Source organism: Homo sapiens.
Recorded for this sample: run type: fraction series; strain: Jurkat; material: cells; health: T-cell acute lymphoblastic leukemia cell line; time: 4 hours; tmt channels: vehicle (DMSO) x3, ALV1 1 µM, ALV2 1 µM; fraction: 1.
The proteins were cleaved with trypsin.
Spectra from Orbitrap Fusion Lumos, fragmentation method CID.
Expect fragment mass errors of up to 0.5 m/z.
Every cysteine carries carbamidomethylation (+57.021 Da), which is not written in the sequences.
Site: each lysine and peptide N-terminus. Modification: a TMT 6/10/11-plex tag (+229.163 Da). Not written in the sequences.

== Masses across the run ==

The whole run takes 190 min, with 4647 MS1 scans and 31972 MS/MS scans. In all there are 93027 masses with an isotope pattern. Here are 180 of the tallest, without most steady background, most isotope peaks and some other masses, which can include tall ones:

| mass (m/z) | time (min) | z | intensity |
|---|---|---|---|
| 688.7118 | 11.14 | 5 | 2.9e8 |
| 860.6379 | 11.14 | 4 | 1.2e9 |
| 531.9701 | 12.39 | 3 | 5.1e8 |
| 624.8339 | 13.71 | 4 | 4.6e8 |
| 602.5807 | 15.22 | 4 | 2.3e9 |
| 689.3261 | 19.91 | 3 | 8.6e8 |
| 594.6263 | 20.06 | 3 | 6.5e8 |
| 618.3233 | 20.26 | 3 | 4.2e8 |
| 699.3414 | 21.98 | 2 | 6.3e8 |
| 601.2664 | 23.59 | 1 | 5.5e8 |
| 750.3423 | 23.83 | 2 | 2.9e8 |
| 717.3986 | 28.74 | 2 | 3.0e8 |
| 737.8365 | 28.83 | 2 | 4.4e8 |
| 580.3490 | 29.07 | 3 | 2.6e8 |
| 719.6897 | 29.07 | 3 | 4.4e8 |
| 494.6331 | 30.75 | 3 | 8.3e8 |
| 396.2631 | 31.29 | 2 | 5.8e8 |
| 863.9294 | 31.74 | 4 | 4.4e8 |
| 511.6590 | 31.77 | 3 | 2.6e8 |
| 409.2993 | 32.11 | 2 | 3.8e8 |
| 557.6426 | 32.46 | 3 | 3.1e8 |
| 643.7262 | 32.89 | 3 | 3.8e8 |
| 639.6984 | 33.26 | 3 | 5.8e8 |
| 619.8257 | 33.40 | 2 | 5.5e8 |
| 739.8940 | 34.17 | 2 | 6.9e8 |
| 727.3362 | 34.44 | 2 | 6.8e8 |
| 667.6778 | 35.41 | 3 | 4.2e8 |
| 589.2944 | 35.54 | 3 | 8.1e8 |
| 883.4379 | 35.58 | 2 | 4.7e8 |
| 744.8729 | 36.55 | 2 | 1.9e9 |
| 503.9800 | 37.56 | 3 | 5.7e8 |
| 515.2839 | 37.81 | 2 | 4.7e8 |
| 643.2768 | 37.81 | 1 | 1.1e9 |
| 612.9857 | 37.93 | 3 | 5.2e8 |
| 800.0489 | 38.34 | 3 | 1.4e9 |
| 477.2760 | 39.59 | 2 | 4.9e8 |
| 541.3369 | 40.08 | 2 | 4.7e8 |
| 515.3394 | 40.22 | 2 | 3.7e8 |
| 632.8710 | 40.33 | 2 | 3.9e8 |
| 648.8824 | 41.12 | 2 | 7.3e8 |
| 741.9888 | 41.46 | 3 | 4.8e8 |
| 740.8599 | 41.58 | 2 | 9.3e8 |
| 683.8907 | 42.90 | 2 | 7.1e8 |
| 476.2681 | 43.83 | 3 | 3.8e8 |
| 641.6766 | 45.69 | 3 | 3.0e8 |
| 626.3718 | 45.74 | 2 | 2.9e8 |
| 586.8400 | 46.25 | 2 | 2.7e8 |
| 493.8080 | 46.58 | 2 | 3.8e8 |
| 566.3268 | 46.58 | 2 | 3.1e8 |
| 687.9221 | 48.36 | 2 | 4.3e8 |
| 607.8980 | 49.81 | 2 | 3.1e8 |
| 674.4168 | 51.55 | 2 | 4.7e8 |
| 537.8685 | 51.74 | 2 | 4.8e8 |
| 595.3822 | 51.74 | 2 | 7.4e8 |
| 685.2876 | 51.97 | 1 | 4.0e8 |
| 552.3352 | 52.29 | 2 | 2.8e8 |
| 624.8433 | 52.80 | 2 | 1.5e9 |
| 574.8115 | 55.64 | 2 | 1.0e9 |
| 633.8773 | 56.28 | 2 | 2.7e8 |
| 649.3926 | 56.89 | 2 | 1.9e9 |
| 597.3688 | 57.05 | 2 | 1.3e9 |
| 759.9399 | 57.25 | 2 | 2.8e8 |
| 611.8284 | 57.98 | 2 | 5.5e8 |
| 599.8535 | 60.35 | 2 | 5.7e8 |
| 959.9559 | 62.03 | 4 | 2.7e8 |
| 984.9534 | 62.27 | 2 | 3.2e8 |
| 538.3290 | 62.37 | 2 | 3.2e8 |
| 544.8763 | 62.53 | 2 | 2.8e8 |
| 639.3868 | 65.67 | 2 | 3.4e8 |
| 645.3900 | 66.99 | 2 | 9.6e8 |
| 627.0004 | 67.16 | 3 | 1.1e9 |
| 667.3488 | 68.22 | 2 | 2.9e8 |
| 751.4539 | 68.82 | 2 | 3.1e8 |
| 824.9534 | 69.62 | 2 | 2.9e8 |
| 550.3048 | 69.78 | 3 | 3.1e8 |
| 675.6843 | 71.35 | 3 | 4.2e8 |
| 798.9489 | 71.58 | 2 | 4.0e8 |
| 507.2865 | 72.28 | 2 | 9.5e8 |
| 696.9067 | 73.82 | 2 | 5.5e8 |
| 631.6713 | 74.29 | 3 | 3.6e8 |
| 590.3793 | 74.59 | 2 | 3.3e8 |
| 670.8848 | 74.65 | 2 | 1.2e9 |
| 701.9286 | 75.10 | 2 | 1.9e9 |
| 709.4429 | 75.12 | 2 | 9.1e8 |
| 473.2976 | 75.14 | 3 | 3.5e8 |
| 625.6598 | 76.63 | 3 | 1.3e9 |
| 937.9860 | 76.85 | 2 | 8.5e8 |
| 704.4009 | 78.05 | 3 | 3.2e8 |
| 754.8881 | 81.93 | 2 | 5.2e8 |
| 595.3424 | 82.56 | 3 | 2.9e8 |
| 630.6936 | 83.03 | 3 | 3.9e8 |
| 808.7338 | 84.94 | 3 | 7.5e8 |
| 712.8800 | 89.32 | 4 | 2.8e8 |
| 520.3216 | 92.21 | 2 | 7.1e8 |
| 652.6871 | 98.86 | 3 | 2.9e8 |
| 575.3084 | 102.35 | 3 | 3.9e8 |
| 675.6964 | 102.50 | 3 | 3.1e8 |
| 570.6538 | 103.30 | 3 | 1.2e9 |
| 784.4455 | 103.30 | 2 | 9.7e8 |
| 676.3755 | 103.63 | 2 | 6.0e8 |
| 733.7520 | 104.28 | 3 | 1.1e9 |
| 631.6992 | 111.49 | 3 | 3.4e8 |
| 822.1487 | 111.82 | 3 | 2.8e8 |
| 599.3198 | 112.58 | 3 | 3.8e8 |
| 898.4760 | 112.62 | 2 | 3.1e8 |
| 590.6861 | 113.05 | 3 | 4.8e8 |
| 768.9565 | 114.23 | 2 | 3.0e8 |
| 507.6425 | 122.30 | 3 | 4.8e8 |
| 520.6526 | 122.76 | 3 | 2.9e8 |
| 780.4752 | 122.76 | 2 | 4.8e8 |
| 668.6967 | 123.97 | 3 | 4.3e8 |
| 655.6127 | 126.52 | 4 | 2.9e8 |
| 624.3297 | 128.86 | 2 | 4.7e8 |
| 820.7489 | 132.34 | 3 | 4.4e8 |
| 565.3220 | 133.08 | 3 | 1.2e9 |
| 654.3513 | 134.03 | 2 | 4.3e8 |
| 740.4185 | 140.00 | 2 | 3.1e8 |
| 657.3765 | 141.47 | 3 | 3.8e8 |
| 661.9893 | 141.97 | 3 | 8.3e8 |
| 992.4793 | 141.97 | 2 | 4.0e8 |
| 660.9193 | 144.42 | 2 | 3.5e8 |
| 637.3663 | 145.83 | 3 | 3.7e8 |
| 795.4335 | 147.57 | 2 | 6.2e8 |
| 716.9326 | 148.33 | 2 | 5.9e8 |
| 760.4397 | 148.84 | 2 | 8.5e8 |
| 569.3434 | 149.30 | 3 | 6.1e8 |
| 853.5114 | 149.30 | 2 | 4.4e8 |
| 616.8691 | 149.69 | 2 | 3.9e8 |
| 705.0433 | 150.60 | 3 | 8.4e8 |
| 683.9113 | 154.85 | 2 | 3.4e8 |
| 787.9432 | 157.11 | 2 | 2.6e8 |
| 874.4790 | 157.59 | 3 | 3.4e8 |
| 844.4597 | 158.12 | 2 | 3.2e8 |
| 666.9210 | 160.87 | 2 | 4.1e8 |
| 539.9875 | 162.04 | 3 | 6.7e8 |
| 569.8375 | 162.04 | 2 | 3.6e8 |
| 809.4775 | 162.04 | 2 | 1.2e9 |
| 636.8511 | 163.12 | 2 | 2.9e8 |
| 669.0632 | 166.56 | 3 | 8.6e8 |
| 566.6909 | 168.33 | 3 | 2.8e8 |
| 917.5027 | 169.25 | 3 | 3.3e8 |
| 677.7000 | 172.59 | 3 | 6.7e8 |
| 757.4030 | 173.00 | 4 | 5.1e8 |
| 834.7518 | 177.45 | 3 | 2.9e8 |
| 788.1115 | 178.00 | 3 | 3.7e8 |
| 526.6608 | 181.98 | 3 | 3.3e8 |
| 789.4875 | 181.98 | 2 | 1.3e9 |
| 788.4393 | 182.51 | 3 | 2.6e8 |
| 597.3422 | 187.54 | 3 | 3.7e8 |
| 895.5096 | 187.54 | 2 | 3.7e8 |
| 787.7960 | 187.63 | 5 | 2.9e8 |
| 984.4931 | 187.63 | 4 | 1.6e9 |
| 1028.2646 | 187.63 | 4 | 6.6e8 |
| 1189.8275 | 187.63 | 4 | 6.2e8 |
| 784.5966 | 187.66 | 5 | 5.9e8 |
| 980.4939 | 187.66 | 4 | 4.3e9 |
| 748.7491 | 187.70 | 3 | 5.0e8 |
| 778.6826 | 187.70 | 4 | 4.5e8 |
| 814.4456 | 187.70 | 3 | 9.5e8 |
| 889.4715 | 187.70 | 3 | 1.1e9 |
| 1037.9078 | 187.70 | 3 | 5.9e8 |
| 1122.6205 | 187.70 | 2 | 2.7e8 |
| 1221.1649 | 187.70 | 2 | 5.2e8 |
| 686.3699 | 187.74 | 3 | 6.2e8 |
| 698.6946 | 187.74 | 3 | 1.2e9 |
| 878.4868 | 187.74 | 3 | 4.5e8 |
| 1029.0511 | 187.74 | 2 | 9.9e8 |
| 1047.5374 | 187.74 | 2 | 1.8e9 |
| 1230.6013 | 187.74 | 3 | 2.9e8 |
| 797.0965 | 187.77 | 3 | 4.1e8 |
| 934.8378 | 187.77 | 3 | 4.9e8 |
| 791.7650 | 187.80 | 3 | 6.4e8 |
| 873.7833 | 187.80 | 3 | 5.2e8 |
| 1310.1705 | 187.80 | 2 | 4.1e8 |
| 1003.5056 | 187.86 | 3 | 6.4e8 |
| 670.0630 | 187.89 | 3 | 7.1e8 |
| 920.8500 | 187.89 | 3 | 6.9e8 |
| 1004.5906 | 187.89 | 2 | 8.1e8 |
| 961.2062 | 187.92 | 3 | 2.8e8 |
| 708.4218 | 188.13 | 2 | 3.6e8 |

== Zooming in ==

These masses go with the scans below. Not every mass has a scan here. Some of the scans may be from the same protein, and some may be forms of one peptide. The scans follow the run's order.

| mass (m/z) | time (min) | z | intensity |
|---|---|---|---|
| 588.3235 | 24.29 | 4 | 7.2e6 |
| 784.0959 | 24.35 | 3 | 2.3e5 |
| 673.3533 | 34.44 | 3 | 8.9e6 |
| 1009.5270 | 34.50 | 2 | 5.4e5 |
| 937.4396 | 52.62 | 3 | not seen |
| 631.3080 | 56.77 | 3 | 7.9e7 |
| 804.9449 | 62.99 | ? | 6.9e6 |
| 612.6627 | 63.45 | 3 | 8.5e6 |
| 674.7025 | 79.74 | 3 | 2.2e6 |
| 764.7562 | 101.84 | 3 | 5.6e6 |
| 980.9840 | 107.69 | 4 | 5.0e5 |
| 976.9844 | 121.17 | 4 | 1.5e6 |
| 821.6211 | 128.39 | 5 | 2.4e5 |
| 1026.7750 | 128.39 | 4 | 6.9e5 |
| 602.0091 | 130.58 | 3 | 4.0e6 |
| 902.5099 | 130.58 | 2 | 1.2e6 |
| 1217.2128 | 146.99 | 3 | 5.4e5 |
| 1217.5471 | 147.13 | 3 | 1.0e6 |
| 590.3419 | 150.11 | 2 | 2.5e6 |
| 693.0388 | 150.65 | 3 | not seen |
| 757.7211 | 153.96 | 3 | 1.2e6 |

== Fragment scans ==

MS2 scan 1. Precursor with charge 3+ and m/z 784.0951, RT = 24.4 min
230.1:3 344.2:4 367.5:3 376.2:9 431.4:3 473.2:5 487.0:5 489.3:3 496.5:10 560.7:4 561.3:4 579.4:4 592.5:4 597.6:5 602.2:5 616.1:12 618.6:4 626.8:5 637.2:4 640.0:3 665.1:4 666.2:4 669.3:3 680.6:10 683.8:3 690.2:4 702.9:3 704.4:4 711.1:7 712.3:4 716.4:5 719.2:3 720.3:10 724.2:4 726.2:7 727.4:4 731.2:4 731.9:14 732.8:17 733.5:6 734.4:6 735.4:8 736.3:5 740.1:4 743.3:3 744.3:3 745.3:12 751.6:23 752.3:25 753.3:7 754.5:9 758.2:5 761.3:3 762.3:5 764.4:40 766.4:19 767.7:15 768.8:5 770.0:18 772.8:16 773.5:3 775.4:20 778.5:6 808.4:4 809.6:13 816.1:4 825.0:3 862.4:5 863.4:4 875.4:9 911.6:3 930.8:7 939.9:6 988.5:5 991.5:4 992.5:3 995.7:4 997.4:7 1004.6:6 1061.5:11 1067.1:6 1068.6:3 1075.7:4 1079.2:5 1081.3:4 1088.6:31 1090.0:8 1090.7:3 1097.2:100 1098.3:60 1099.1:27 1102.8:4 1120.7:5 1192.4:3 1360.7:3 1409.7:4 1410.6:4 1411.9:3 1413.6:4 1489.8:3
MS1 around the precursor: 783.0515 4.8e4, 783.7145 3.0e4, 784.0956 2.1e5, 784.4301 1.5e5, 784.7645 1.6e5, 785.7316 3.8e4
Assigned peaks: y1 (376.2), y2 (733.5), y3 (862.4), y4 (991.5), y4^2 (496.5), y5 (1120.7), y8^2 (767.7), y10^2 (875.4), b1 (344.2), b2 (473.2), b3 (602.2), b6^2 (487.0), b8^2 (616.1), b9^2 (680.6), b10^2 (745.3), b11^2 (809.6), y4 isotope (992.5)
Likeliest peptide: NEETLREEEEEKK
Posterior probability: 0.99
Also possible: n/a
From: Small ribosomal subunit protein mS25 (MRPS25, P82663)

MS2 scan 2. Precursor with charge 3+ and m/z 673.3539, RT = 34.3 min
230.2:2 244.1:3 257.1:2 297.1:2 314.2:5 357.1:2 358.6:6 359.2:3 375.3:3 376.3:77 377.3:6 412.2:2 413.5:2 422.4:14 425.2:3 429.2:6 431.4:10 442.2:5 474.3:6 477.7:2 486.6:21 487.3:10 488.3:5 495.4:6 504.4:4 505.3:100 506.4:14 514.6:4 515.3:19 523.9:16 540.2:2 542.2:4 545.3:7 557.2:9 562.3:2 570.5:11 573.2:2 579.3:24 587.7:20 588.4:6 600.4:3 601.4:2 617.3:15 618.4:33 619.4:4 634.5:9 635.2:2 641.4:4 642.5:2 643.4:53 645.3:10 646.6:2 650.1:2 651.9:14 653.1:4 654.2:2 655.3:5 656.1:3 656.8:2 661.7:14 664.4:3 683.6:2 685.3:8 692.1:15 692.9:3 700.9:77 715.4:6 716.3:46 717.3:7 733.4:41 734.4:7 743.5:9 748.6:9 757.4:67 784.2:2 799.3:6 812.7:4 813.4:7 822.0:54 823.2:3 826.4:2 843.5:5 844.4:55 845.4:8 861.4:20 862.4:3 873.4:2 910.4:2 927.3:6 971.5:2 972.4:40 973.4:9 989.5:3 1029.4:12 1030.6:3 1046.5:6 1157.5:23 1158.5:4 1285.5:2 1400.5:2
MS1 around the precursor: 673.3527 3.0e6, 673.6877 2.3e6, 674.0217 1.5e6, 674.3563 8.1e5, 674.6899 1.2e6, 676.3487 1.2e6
Assigned peaks: y1 (376.3), y2 (505.3), y3 (618.4), y4 (733.4), y5 (861.4), y5^2 (431.4), y6 (989.5), y6^2 (495.4), y7 (1046.5), y7^2 (523.9), y8^2 (587.7), y9^2 (651.9), b3 (617.3), b4 (716.3), b5 (844.4), b6 (972.4), b7 (1029.4), b7^2 (515.3), b8 (1157.5), b9^2 (643.4), b10 (1400.5), b10^2 (700.9), b11^2 (757.4), b12^2 (822.0), y3-18 (600.4), y4-18 (715.4), y5-18 (843.5), b8-18^2 (570.5), b9-18^2 (634.5), b11-18^2 (748.6), b6^2 or y6-18^2 (486.6), y1 isotope (377.3), y2 isotope (506.4), y3 isotope (619.4), b4 isotope (717.3), y4 isotope (734.4), b5 isotope (845.4), y5 isotope (862.4), b6 isotope (973.4), b7 isotope (1030.6), b8 isotope (1158.5)
Likeliest peptide: EEEVQQGQQDLEK
Posterior probability: 0.99
Also possible: n/a
From: A-kinase anchor protein 13 (AKAP13, Q12802)

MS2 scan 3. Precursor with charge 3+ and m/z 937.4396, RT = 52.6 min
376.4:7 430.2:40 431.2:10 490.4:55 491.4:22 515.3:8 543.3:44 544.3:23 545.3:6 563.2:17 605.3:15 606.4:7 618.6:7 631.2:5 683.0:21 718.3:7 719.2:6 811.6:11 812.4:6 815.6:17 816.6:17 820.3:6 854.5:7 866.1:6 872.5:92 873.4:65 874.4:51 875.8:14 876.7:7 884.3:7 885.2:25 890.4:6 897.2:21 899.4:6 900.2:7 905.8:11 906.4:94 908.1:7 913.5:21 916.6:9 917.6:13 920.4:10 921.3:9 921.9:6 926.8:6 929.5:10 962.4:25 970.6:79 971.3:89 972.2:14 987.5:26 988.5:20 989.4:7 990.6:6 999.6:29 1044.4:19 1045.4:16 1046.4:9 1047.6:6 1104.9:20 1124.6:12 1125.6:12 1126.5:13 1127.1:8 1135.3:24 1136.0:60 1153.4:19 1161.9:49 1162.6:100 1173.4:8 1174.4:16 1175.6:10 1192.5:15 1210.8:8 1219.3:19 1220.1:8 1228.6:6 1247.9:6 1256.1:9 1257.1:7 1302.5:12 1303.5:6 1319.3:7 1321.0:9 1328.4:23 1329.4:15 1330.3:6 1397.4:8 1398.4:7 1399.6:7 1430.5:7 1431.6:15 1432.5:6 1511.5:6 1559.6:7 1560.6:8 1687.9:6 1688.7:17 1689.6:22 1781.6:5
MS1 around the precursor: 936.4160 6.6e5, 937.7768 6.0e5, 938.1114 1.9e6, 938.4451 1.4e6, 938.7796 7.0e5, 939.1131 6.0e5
Assigned peaks: none made
Likeliest peptide: no peptide assigned

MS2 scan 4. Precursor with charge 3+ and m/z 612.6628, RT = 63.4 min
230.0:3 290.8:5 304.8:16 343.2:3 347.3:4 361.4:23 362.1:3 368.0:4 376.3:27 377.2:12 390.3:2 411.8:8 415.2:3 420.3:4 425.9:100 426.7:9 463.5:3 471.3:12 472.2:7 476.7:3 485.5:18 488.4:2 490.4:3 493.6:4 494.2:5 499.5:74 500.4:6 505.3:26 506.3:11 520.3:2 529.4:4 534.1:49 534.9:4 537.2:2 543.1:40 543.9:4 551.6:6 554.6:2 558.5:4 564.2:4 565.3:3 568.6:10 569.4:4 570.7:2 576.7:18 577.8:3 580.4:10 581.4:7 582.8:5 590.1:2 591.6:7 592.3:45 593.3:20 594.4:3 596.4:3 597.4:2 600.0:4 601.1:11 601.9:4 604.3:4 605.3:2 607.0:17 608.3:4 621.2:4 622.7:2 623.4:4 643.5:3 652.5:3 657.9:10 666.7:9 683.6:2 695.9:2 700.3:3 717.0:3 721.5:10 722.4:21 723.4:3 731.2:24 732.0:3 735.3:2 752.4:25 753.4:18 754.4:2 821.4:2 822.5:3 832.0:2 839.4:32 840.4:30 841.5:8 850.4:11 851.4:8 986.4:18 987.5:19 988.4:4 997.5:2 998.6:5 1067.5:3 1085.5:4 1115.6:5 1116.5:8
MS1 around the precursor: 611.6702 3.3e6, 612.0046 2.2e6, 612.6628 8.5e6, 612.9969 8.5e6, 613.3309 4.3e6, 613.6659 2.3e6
Assigned peaks: y1 (376.3), y2 (505.3), y3 (592.3), y4 (752.4), y5 (839.4), y5^2 (420.3), y6 (986.4), y7 (1115.6), b1 (343.2), b2 (471.3), b3 (608.3), b3^2 (304.8), b4 (721.5), b4^2 (361.4), b5 (850.4), b5^2 (425.9), b6 (997.5), b6^2 (499.5), b7^2 (543.1), b9^2 (666.7), b10^2 (731.2), a3 (580.4), precursor-18^3 (607.0), y2 isotope (506.3), y3 isotope (593.3), b5 isotope (851.4)
Likeliest peptide: IQHLEFSCSEK
Posterior probability: 0.99
Also possible: n/a
From: Voltage-gated hydrogen channel 1 (HVCN1, Q96D96)

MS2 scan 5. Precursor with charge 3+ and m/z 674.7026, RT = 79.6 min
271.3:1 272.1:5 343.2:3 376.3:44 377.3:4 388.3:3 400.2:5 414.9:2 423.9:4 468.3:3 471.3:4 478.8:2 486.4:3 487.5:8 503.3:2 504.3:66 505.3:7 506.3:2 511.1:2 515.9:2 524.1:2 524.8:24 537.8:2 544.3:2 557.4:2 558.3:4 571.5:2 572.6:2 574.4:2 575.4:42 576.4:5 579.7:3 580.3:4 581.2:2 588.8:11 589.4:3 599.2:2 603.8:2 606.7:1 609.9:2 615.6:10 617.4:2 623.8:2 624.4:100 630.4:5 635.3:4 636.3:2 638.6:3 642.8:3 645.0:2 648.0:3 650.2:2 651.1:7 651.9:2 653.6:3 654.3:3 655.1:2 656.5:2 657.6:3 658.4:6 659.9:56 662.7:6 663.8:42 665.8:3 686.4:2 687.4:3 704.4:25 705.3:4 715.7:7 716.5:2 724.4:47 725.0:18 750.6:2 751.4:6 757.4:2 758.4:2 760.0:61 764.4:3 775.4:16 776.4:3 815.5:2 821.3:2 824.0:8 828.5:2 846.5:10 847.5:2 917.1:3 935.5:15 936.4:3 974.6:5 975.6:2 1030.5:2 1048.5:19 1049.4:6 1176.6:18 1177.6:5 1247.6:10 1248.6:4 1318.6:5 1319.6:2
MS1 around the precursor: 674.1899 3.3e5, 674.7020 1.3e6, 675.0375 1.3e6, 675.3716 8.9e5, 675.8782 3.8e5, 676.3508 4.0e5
Assigned peaks: y1 (376.3), y2 (504.3), y3 (575.4), y4 (704.4), y5 (775.4), y6 (846.5), y7 (974.6), y7^2 (487.5), b3 (635.3), b4 (764.4), b6 (935.5), b7 (1048.5), b7^2 (524.8), b8 (1176.6), b8^2 (588.8), b9 (1247.6), b9^2 (624.4), b10 (1318.6), b10^2 (659.9), b11^2 (724.4), b12^2 (760.0), b13^2 (824.0), y3-17 (558.3), y4-17 (687.4), y5-18 (757.4), y5-17 (758.4), y6-18 (828.5), y1 isotope (377.3), y2 isotope (505.3), y3 isotope (576.4), b3 isotope (636.3), y4 isotope (705.3), y5 isotope (776.4), y6 isotope (847.5), b6 isotope (936.4), y7 isotope (975.6), b7 isotope (1049.4), b8 isotope (1177.6), b9 isotope (1248.6), b10 isotope (1319.6)
Likeliest peptide: YLEEGNIQAAEAQK
Posterior probability: 0.99
Also possible: n/a
From: Oxysterol-binding protein-related protein 7 (OSBPL7, Q9BZF2)

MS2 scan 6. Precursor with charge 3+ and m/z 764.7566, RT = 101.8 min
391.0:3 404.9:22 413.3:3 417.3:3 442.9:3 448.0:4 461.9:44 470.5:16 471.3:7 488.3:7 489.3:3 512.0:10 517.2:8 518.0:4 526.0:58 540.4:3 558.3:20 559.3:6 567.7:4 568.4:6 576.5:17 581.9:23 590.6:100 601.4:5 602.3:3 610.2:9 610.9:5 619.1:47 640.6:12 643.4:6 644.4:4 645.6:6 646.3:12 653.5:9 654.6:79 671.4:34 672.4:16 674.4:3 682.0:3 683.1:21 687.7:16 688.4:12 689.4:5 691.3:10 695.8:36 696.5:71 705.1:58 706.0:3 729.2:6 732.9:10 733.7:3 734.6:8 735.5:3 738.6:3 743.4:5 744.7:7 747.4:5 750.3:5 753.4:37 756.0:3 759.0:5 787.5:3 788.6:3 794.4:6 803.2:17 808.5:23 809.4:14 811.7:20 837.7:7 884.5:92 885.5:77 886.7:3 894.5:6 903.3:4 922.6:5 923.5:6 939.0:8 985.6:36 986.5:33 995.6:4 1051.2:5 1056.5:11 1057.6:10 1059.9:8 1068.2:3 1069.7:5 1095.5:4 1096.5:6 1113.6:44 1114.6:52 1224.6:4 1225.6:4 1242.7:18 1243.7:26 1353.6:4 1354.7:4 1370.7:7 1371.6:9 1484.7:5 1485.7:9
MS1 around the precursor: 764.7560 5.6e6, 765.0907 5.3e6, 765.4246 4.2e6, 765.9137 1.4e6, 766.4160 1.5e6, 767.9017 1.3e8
Assigned peaks: y3 (417.3), y4 (488.3), y5 (601.4), y6 (688.4), y7 (787.5), y8 (884.5), y9 (985.6), y10 (1056.5), y11 (1113.6), y12 (1242.7), y13 (1370.7), y14 (1484.7), y15^2 (811.7), b4 (558.3), b5 (671.4), b6 (808.5), b6^2 (404.9), b7 (922.6), b7^2 (461.9), b8^2 (526.0), b9^2 (590.6), b10^2 (619.1), b11^2 (654.6), b12^2 (705.1), b13^2 (753.4), b14^2 (803.2), b17^2 (939.0), b19^2 (1059.9), y12-18 (1224.6), b4-18 (540.4), b5-18 (653.5), b12-18^2 (695.8), y4 isotope (489.3), b4 isotope (559.3), b5 isotope (672.4), y6 isotope (689.4), b6 isotope (809.4)
Likeliest peptide: GALSIHNQEGATPVSLALER
Posterior probability: 0.99
Also possible: n/a
From: A-kinase anchor protein 13 (AKAP13, Q12802)

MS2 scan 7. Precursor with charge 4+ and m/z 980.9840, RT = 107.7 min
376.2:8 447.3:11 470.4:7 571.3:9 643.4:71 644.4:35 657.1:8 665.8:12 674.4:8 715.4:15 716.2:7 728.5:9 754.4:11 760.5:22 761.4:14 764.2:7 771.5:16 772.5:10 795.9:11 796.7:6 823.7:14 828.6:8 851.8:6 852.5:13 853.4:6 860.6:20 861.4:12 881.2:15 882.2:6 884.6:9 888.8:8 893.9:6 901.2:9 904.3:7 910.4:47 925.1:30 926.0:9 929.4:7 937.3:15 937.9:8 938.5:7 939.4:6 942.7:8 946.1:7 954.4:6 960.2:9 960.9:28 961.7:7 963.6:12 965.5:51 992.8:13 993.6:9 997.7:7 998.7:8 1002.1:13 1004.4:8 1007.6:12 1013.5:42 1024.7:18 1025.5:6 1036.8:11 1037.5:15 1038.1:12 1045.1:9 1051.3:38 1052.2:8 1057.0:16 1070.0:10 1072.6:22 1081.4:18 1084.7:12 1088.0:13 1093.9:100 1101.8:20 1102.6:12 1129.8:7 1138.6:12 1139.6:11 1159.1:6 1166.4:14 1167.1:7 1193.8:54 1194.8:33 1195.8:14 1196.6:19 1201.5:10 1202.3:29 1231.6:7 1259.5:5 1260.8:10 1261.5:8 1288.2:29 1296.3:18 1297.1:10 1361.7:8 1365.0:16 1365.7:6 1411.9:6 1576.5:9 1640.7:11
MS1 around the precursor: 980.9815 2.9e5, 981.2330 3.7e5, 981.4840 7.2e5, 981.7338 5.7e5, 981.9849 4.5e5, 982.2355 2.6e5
Assigned peaks: y1 (376.2), y2 (447.3), y4 (643.4), y5 (771.5), y6 (884.6), y7 (997.7), y9 (1193.8), y13^2 (823.7), y14^2 (881.2), y17^2 (1037.5), y18^2 (1101.8), y19^2 (1166.4), y21^2 (1259.5), y24^2 (1411.9), b5 (715.4), b6 (852.5), b7^2 (470.4), b10^2 (674.4), b12^2 (760.5), b14^2 (860.6), b15^2 (925.1), b17^2 (1024.7), b19^2 (1138.6), b21^2 (1260.8), b22^2 (1296.3), b23^2 (1365.0), b23^3 (910.4), b24^3 (942.7), b26^3 (1013.5), b27^3 (1051.3), b28^3 (1093.9), y5-17 (754.4), b8-18 or b18^2 (1081.4), y4 isotope (644.4), b5 isotope (716.2), y5 isotope (772.5), b6 isotope (853.4), y9 isotope (1194.8)
Likeliest peptide: LEGADHSCTM(ox)GDAEEAQIDDEAHPVLLQPVAK
Posterior probability: 0.99
Also possible: n/a
From: A-kinase anchor protein 13 (AKAP13, Q12802)

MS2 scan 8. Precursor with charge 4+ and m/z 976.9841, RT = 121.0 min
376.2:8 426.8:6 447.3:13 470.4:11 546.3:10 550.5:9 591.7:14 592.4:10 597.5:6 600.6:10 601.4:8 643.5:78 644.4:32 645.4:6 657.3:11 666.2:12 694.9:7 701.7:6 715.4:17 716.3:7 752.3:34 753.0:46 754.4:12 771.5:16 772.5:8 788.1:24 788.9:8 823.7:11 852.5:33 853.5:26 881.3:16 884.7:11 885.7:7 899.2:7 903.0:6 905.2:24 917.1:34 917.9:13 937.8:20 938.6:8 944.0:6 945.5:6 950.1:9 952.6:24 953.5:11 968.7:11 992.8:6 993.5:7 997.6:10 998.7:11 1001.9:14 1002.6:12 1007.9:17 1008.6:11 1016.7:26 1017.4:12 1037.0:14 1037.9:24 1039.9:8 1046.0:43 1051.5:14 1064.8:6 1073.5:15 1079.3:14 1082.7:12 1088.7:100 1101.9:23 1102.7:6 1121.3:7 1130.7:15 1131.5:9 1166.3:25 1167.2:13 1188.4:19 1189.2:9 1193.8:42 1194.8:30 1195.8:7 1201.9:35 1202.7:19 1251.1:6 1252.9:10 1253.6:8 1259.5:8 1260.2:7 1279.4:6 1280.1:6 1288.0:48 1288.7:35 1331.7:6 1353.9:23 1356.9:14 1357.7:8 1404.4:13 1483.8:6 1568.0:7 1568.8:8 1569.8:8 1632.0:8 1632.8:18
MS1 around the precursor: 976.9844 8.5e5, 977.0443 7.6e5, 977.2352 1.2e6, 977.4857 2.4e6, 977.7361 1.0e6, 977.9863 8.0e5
Compared with scan 7, this peptide measures about 16.00 Da lighter. Recurring here: scan 7's y7, y9, y13^2, y14^2, y17^2, y18^2, y19^2 and y21^2. Shifted by that mass, divided by the ion's charge: that scan's b12^2 to 752.3, b15^2 to 917.1, b17^2 to 1016.7, b19^2 to 1130.7, b21^2 to 1252.9.
Assigned peaks: y1 (376.2), y2 (447.3), y3 (546.3), y4 (643.5), y5 (771.5), y6 (884.7), y7 (997.6), y9 (1193.8), y9^2 (597.5), y11^2 (701.7), y13^2 (823.7), y14^2 (881.3), y17^2 (1037.0), y18^2 (1101.9), y19^2 (1166.3), y20^2 (1201.9), y21^2 (1259.5), y25^2 (1483.8), b5 (715.4), b6^2 (426.8), b7^2 (470.4), b8^2 (550.5), b10 (1331.7), b11^2 (694.9), b12^2 (752.3), b13^2 (788.1), b15^2 (917.1), b16^2 (952.6), b17^2 (1016.7), b18^2 (1073.5), b19^2 (1130.7), b21^2 (1252.9), b23^2 (1356.9), b27^2 (1568.0), b27^3 (1046.0), b28^2 (1632.0), y5-17 (754.4), y10^2 or b10^2 (666.2), b6 or b14^2 (852.5), b20^2 or y31^3 (1188.4), b22^2 or y22^2 (1288.0), y4 isotope (644.4), b5 isotope (716.3), y5 isotope (772.5), y6 isotope (885.7), y9 isotope (1194.8)
Likeliest peptide: LEGADHSCTMGDAEEAQIDDEAHPVLLQPVAK
Posterior probability: 0.99
Also possible: n/a
From: A-kinase anchor protein 13 (AKAP13, Q12802)

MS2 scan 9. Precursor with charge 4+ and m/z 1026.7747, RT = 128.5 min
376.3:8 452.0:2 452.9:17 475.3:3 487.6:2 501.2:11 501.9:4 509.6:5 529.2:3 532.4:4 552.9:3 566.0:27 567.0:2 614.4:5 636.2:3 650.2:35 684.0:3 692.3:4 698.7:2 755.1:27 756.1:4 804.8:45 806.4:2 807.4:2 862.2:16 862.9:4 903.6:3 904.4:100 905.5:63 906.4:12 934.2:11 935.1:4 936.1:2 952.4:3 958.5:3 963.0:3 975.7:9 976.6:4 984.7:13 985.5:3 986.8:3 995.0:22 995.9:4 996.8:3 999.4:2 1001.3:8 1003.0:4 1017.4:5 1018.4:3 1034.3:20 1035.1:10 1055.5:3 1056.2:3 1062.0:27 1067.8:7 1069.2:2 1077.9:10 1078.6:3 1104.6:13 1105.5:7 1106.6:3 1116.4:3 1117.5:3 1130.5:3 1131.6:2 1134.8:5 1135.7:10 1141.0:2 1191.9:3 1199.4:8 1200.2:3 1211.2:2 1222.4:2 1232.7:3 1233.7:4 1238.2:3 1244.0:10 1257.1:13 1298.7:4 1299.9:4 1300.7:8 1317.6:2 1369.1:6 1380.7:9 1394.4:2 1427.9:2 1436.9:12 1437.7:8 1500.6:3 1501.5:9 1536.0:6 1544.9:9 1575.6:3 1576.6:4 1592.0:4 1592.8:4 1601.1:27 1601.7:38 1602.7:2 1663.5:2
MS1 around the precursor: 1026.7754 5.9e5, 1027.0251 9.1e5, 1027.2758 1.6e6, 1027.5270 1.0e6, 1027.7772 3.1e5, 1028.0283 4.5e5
Assigned peaks: y1 (376.3), y2 (475.3), y3 (532.4), y4 (692.3), y5 (807.4), y6 (904.4), y6^2 (452.9), y7 (1017.4), y8 (1104.6), y9 (1232.7), y28^2 (1601.7), b5^2 (501.2), b6 (1130.5), b6^2 (566.0), b8^2 (650.2), b10^2 (755.1), b11^2 (804.8), b12^2 (862.2), b14^2 (934.2), b16^2 (1034.3), b17^2 (1077.9), b20^2 (1257.1), b23^2 (1436.9), b26^2 (1601.1), b15^2 or b5-17 (984.7), y6 isotope (905.5), y7 isotope (1018.4), y8 isotope (1105.5), b6 isotope (1131.6)
Likeliest peptide: KGEEVEPAPIVDSGTVSDQDSCLQSLPDCGVK
Posterior probability: 0.99
Also possible: n/a
From: A-kinase anchor protein 13 (AKAP13, Q12802)

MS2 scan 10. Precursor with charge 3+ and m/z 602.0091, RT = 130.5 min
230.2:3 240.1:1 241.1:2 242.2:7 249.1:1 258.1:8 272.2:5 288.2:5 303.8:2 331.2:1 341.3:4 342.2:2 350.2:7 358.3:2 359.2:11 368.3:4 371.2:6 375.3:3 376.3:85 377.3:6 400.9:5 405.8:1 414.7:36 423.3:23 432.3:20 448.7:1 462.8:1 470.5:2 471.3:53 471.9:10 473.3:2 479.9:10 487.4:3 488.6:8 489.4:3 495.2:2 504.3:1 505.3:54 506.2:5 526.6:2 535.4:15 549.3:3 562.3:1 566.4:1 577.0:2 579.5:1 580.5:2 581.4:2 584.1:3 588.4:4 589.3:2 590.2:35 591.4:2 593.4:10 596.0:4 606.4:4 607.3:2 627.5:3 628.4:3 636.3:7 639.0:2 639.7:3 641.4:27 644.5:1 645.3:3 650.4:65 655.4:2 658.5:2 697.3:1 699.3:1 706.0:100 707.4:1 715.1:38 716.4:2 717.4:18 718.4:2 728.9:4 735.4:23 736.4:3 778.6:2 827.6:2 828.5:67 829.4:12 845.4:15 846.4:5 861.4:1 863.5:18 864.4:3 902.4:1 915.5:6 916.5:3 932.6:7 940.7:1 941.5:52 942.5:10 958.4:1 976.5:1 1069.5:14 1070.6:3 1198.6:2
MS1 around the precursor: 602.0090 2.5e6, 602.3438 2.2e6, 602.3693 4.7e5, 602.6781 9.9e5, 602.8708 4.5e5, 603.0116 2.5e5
Assigned peaks: y1 (376.3), y2 (505.3), y3 (606.4), y4 (735.4), y4^2 (368.3), y5 (863.5), y5^2 (432.3), y6 (976.5), y6^2 (488.6), b1 (359.2), b5 (828.5), b5^2 (414.7), b6 (941.5), b6^2 (471.3), b7 (1069.5), b7^2 (535.4), b8 (1198.6), b9^2 (650.4), b10^2 (715.1), y2-18 (487.4), y3-18 (588.4), y4-18 (717.4), y5-18 (845.4), y5-18^2 (423.3), y6-18^2 (479.9), y8-18^2 (593.4), b9-18^2 (641.4), b10-18^2 (706.0), y1 isotope (377.3), y2 isotope (506.2), y3-18 isotope (589.3), y3 isotope (607.3), y4 isotope (736.4), b5 isotope (829.4), y5 isotope (864.4), b6 isotope (942.5), b7 isotope (1070.6)
Likeliest peptide: ELENIIQETEK
Posterior probability: 0.99
Also possible: n/a
From: Protein OS-9 (OS9, Q13438)

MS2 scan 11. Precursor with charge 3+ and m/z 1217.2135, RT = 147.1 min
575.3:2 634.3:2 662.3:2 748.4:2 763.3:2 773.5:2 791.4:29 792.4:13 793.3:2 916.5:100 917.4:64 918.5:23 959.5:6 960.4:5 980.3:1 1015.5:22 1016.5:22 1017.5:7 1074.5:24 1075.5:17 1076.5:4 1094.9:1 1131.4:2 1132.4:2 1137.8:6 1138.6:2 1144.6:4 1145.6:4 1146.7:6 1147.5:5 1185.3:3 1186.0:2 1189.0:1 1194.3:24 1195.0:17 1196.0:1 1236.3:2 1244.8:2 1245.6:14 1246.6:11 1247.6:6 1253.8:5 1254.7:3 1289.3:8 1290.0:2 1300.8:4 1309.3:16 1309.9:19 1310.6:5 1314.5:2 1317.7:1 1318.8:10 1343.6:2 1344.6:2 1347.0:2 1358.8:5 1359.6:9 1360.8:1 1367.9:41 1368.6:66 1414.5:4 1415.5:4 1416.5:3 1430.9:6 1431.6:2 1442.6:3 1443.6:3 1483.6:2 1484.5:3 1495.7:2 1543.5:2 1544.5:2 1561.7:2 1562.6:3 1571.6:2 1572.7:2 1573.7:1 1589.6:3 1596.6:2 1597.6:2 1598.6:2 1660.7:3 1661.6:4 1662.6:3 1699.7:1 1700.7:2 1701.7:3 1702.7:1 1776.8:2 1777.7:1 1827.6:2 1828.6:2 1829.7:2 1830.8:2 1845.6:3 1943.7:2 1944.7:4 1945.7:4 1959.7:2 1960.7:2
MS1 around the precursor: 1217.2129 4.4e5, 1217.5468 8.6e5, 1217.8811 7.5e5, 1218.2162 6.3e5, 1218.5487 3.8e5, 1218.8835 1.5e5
Assigned peaks: y8 (916.5), y9 (1015.5), y10 (1144.6), y11 (1245.6), b5 (791.4), b7 (959.5), b8 (1074.5), b11 (1343.6), b12 (1442.6), b14 (1700.7), b19^2 (1146.7), b23^2 (1367.9), b20-18^2 (1194.3), b22-18^2 (1309.3), b5 isotope (792.4), y8 isotope (917.4), b8 isotope (1075.5), y11 isotope (1246.6), b11 isotope (1344.6)
Likeliest peptide: ESESEPADPGDVEEEEMDSITEVPANCSVLR
Posterior probability: 0.99
Also possible: n/a
From: A-kinase anchor protein 13 (AKAP13, Q12802)

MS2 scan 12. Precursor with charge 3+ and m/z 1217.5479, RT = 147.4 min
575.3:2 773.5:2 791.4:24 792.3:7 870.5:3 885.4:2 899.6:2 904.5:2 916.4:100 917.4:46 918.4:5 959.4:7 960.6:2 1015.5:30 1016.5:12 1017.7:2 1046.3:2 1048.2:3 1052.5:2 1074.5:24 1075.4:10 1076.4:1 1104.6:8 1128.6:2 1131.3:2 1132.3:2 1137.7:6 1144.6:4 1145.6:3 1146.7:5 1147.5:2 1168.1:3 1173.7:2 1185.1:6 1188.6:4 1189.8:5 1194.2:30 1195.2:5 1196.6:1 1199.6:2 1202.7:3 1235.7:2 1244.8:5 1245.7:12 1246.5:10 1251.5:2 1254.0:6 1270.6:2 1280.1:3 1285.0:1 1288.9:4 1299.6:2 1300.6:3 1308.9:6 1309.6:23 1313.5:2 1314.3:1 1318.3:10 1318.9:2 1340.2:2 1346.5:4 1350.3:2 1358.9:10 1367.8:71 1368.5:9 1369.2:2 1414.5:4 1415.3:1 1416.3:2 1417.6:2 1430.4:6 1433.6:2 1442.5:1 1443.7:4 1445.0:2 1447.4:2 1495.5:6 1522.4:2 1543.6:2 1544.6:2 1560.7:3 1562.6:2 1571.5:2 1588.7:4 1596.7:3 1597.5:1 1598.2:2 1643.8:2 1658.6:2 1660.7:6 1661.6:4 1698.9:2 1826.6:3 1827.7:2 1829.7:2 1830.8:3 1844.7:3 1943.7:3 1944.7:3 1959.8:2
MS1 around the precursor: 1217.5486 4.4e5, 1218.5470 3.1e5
Assigned peaks: y8 (916.4), y9 (1015.5), y10 (1144.6), y11 (1245.7), y14 (1560.7), y19^2 (1104.6), y26^2 (1430.4), b3 (575.3), b5 (791.4), b7 (959.4), b8 (1074.5), b19^2 (1146.7), b22^2 (1318.3), b23^2 (1367.8), b27^2 (1588.7), b6-18 (870.5), b20-18^2 (1194.2), y12 or b23-18^2 (1358.9), b5 isotope (792.3), y8 isotope (917.4), b7 isotope (960.6), y9 isotope (1016.5), b8 isotope (1075.4), y10 isotope (1145.6), y11 isotope (1246.5)
Likeliest peptide: ESESEPADPGDVEEEEMDSITEVPANCSVLR as its M+1 isotope
Posterior probability: 0.90
Also possible: n/a
From: A-kinase anchor protein 13 (AKAP13, Q12802)

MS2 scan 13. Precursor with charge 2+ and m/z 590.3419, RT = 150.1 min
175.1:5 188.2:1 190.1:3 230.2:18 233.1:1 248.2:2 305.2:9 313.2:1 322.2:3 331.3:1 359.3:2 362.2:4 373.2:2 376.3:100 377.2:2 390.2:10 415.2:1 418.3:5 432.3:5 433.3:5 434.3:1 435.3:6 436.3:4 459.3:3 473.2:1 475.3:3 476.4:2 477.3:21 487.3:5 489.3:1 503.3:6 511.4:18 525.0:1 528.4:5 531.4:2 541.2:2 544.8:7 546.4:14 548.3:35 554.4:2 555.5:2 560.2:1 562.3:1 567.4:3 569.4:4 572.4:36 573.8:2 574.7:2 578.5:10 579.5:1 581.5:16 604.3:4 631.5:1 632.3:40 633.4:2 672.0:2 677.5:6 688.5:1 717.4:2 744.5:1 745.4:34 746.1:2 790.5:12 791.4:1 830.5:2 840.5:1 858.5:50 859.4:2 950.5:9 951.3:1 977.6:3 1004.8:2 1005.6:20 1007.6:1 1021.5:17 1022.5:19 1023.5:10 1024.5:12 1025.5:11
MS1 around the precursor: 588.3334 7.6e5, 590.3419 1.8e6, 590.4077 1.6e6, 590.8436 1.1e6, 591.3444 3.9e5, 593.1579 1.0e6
Assigned peaks: y1 (175.1), y2 (322.2), y3 (435.3), y4 (548.3), y5 (677.5), y6 (790.5), b1 (390.2), b2 (503.3), b3 (632.3), b4 (745.4), b5 (858.5), b6 (1005.6), y2-17 (305.2), y3-17 (418.3), a1 (362.2), a2 (475.3), a3 (604.3), a5 (830.5), a6 (977.6), precursor-18^2 (581.5), b3 isotope (633.4), y6 isotope (791.4), b5 isotope (859.4)
Likeliest peptide: CLELLFR
Posterior probability: 0.99
Also possible: n/a
From: Fanconi anemia group G protein (FANCG, O15287)

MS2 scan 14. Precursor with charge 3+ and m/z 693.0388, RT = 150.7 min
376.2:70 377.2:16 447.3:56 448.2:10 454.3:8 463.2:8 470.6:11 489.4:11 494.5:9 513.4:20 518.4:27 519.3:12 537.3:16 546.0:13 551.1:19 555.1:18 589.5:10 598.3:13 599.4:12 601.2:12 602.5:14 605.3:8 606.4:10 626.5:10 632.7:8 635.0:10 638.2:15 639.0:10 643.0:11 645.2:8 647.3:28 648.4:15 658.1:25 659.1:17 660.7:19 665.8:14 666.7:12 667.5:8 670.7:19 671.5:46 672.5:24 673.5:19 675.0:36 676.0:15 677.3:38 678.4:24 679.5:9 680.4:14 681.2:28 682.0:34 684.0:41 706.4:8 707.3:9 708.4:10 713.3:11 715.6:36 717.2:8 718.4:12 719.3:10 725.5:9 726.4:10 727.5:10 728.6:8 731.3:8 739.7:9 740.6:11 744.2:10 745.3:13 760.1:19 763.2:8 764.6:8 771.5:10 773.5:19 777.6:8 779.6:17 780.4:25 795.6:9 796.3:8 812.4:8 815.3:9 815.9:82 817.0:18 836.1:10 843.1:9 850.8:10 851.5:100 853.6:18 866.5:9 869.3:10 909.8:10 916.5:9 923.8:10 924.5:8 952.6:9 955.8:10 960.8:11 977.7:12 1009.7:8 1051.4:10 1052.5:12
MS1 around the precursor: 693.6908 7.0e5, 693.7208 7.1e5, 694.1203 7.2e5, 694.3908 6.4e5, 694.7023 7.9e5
Assigned peaks: y1 (376.2), y2 (447.3), y3 (518.4), y4 (647.3), y5 (718.4), y8^2 (513.4), b4 (706.4), b5 (853.6), b6 (924.5), b7 (1052.5), b10^2 (680.4), b11^2 (715.6), b12^2 (780.4), b13^2 (815.9), b10-18^2 (671.5), y2 isotope (448.2), y3 isotope (519.3), y4 isotope (648.4)
Likeliest peptide: FN(deam)TLFAQGSYAEAAK
Posterior probability: 0.85
Also possible: n/a
From: Clathrin heavy chain 2 (CLTCL1, P53675)

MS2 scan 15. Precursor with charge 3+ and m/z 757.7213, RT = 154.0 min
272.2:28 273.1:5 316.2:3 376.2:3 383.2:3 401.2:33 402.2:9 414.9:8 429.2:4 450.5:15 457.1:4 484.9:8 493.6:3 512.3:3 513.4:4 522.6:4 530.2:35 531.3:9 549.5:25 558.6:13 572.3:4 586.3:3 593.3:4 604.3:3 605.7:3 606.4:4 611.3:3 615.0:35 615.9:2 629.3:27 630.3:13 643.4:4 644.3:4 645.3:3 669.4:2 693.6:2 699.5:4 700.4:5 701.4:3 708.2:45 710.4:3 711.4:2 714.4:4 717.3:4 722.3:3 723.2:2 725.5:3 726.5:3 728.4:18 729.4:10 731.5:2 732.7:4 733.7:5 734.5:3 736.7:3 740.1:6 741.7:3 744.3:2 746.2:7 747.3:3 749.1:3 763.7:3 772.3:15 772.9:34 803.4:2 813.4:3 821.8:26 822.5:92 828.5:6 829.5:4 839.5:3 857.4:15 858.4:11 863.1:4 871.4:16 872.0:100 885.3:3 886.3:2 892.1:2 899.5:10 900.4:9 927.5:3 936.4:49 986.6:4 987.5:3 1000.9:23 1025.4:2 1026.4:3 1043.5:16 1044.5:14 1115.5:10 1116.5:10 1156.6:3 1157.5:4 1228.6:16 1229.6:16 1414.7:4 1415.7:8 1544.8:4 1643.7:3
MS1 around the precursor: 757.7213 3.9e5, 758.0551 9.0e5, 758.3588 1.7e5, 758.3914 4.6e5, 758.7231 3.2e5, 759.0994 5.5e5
Assigned peaks: y2 (272.2), y3 (401.2), y4 (530.2), y5 (629.3), y6 (728.4), y7 (857.4), y7^2 (429.2), y8 (1043.5), y9 (1156.6), y10^2 (643.4), y12^2 (722.3), b4 (572.3), b5 (700.4), b6 (828.5), b7 (899.5), b7^2 (450.5), b8 (986.6), b9 (1115.5), b9^2 (558.6), b10 (1228.6), b10^2 (615.0), b11 (1414.7), b11^2 (708.2), b12^2 (772.3), b13^2 (821.8), b14^2 (871.4), b15^2 (936.4), b16^2 (1000.9), y3-18 (383.2), y4-18 (512.3), y5-18 (611.3), y6-18 (710.4), y7-18 (839.5), b9-18^2 (549.5), y3 isotope (402.2), y4 isotope (531.3), y5 isotope (630.3), y6 isotope (729.4), y7 isotope (858.4), y8 isotope (1044.5)
Likeliest peptide: PSSAQQASELWEVVEEPR
Posterior probability: 0.99
Also possible: n/a
From: Oxysterol-binding protein-related protein 7 (OSBPL7, Q9BZF2)

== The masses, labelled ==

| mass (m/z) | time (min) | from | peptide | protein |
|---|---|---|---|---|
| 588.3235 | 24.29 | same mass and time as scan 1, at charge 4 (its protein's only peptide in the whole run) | NEETLREEEEEKK | MRPS25 (rests on one peptide) |
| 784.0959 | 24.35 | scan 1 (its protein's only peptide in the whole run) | NEETLREEEEEKK | MRPS25 (rests on one peptide) |
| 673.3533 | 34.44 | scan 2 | EEEVQQGQQDLEK | AKAP13 |
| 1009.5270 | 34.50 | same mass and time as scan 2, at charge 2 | EEEVQQGQQDLEK | AKAP13 |
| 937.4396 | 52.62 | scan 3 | not assigned | - |
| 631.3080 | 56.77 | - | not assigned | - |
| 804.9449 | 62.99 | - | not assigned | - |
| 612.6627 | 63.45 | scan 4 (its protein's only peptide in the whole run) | IQHLEFSCSEK | HVCN1 (rests on one peptide) |
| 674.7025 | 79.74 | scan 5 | YLEEGNIQAAEAQK | OSBPL7 |
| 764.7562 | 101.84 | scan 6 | GALSIHNQEGATPVSLALER | AKAP13 |
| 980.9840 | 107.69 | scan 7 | LEGADHSCTM(ox)GDAEEAQIDDEAHPVLLQPVAK | AKAP13 |
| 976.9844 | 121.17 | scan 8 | LEGADHSCTMGDAEEAQIDDEAHPVLLQPVAK | AKAP13 |
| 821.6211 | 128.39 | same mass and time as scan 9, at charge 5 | KGEEVEPAPIVDSGTVSDQDSCLQSLPDCGVK | AKAP13 |
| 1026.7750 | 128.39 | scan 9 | KGEEVEPAPIVDSGTVSDQDSCLQSLPDCGVK | AKAP13 |
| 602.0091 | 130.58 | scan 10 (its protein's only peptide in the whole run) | ELENIIQETEK | OS9 (rests on one peptide) |
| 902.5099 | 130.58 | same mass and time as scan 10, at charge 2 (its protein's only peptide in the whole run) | ELENIIQETEK | OS9 (rests on one peptide) |
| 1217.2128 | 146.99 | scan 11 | ESESEPADPGDVEEEEMDSITEVPANCSVLR | AKAP13 |
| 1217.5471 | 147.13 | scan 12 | ESESEPADPGDVEEEEMDSITEVPANCSVLR as its M+1 isotope | AKAP13 |
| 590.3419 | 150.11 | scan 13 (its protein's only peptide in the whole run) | CLELLFR | FANCG (rests on one peptide) |
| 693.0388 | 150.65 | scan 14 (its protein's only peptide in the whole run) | FN(deam)TLFAQGSYAEAAK | CLTCL1 (rests on one peptide) |
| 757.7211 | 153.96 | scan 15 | PSSAQQASELWEVVEEPR | OSBPL7 |

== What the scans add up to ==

- Scans 2, 6, 7, 8, 9, 11 and 12: 5 peptides of A-kinase anchor protein 13 (AKAP13, Q12802). These scans cover residues 191-210, 379-410, 1162-1193, 1522-1552 and 2623-2635 of its 2813 residues.
- Scans 5 and 15: 2 peptides of Oxysterol-binding protein-related protein 7 (OSBPL7, Q9BZF2). These scans cover residues 20-37 and 767-780 of its 842 residues.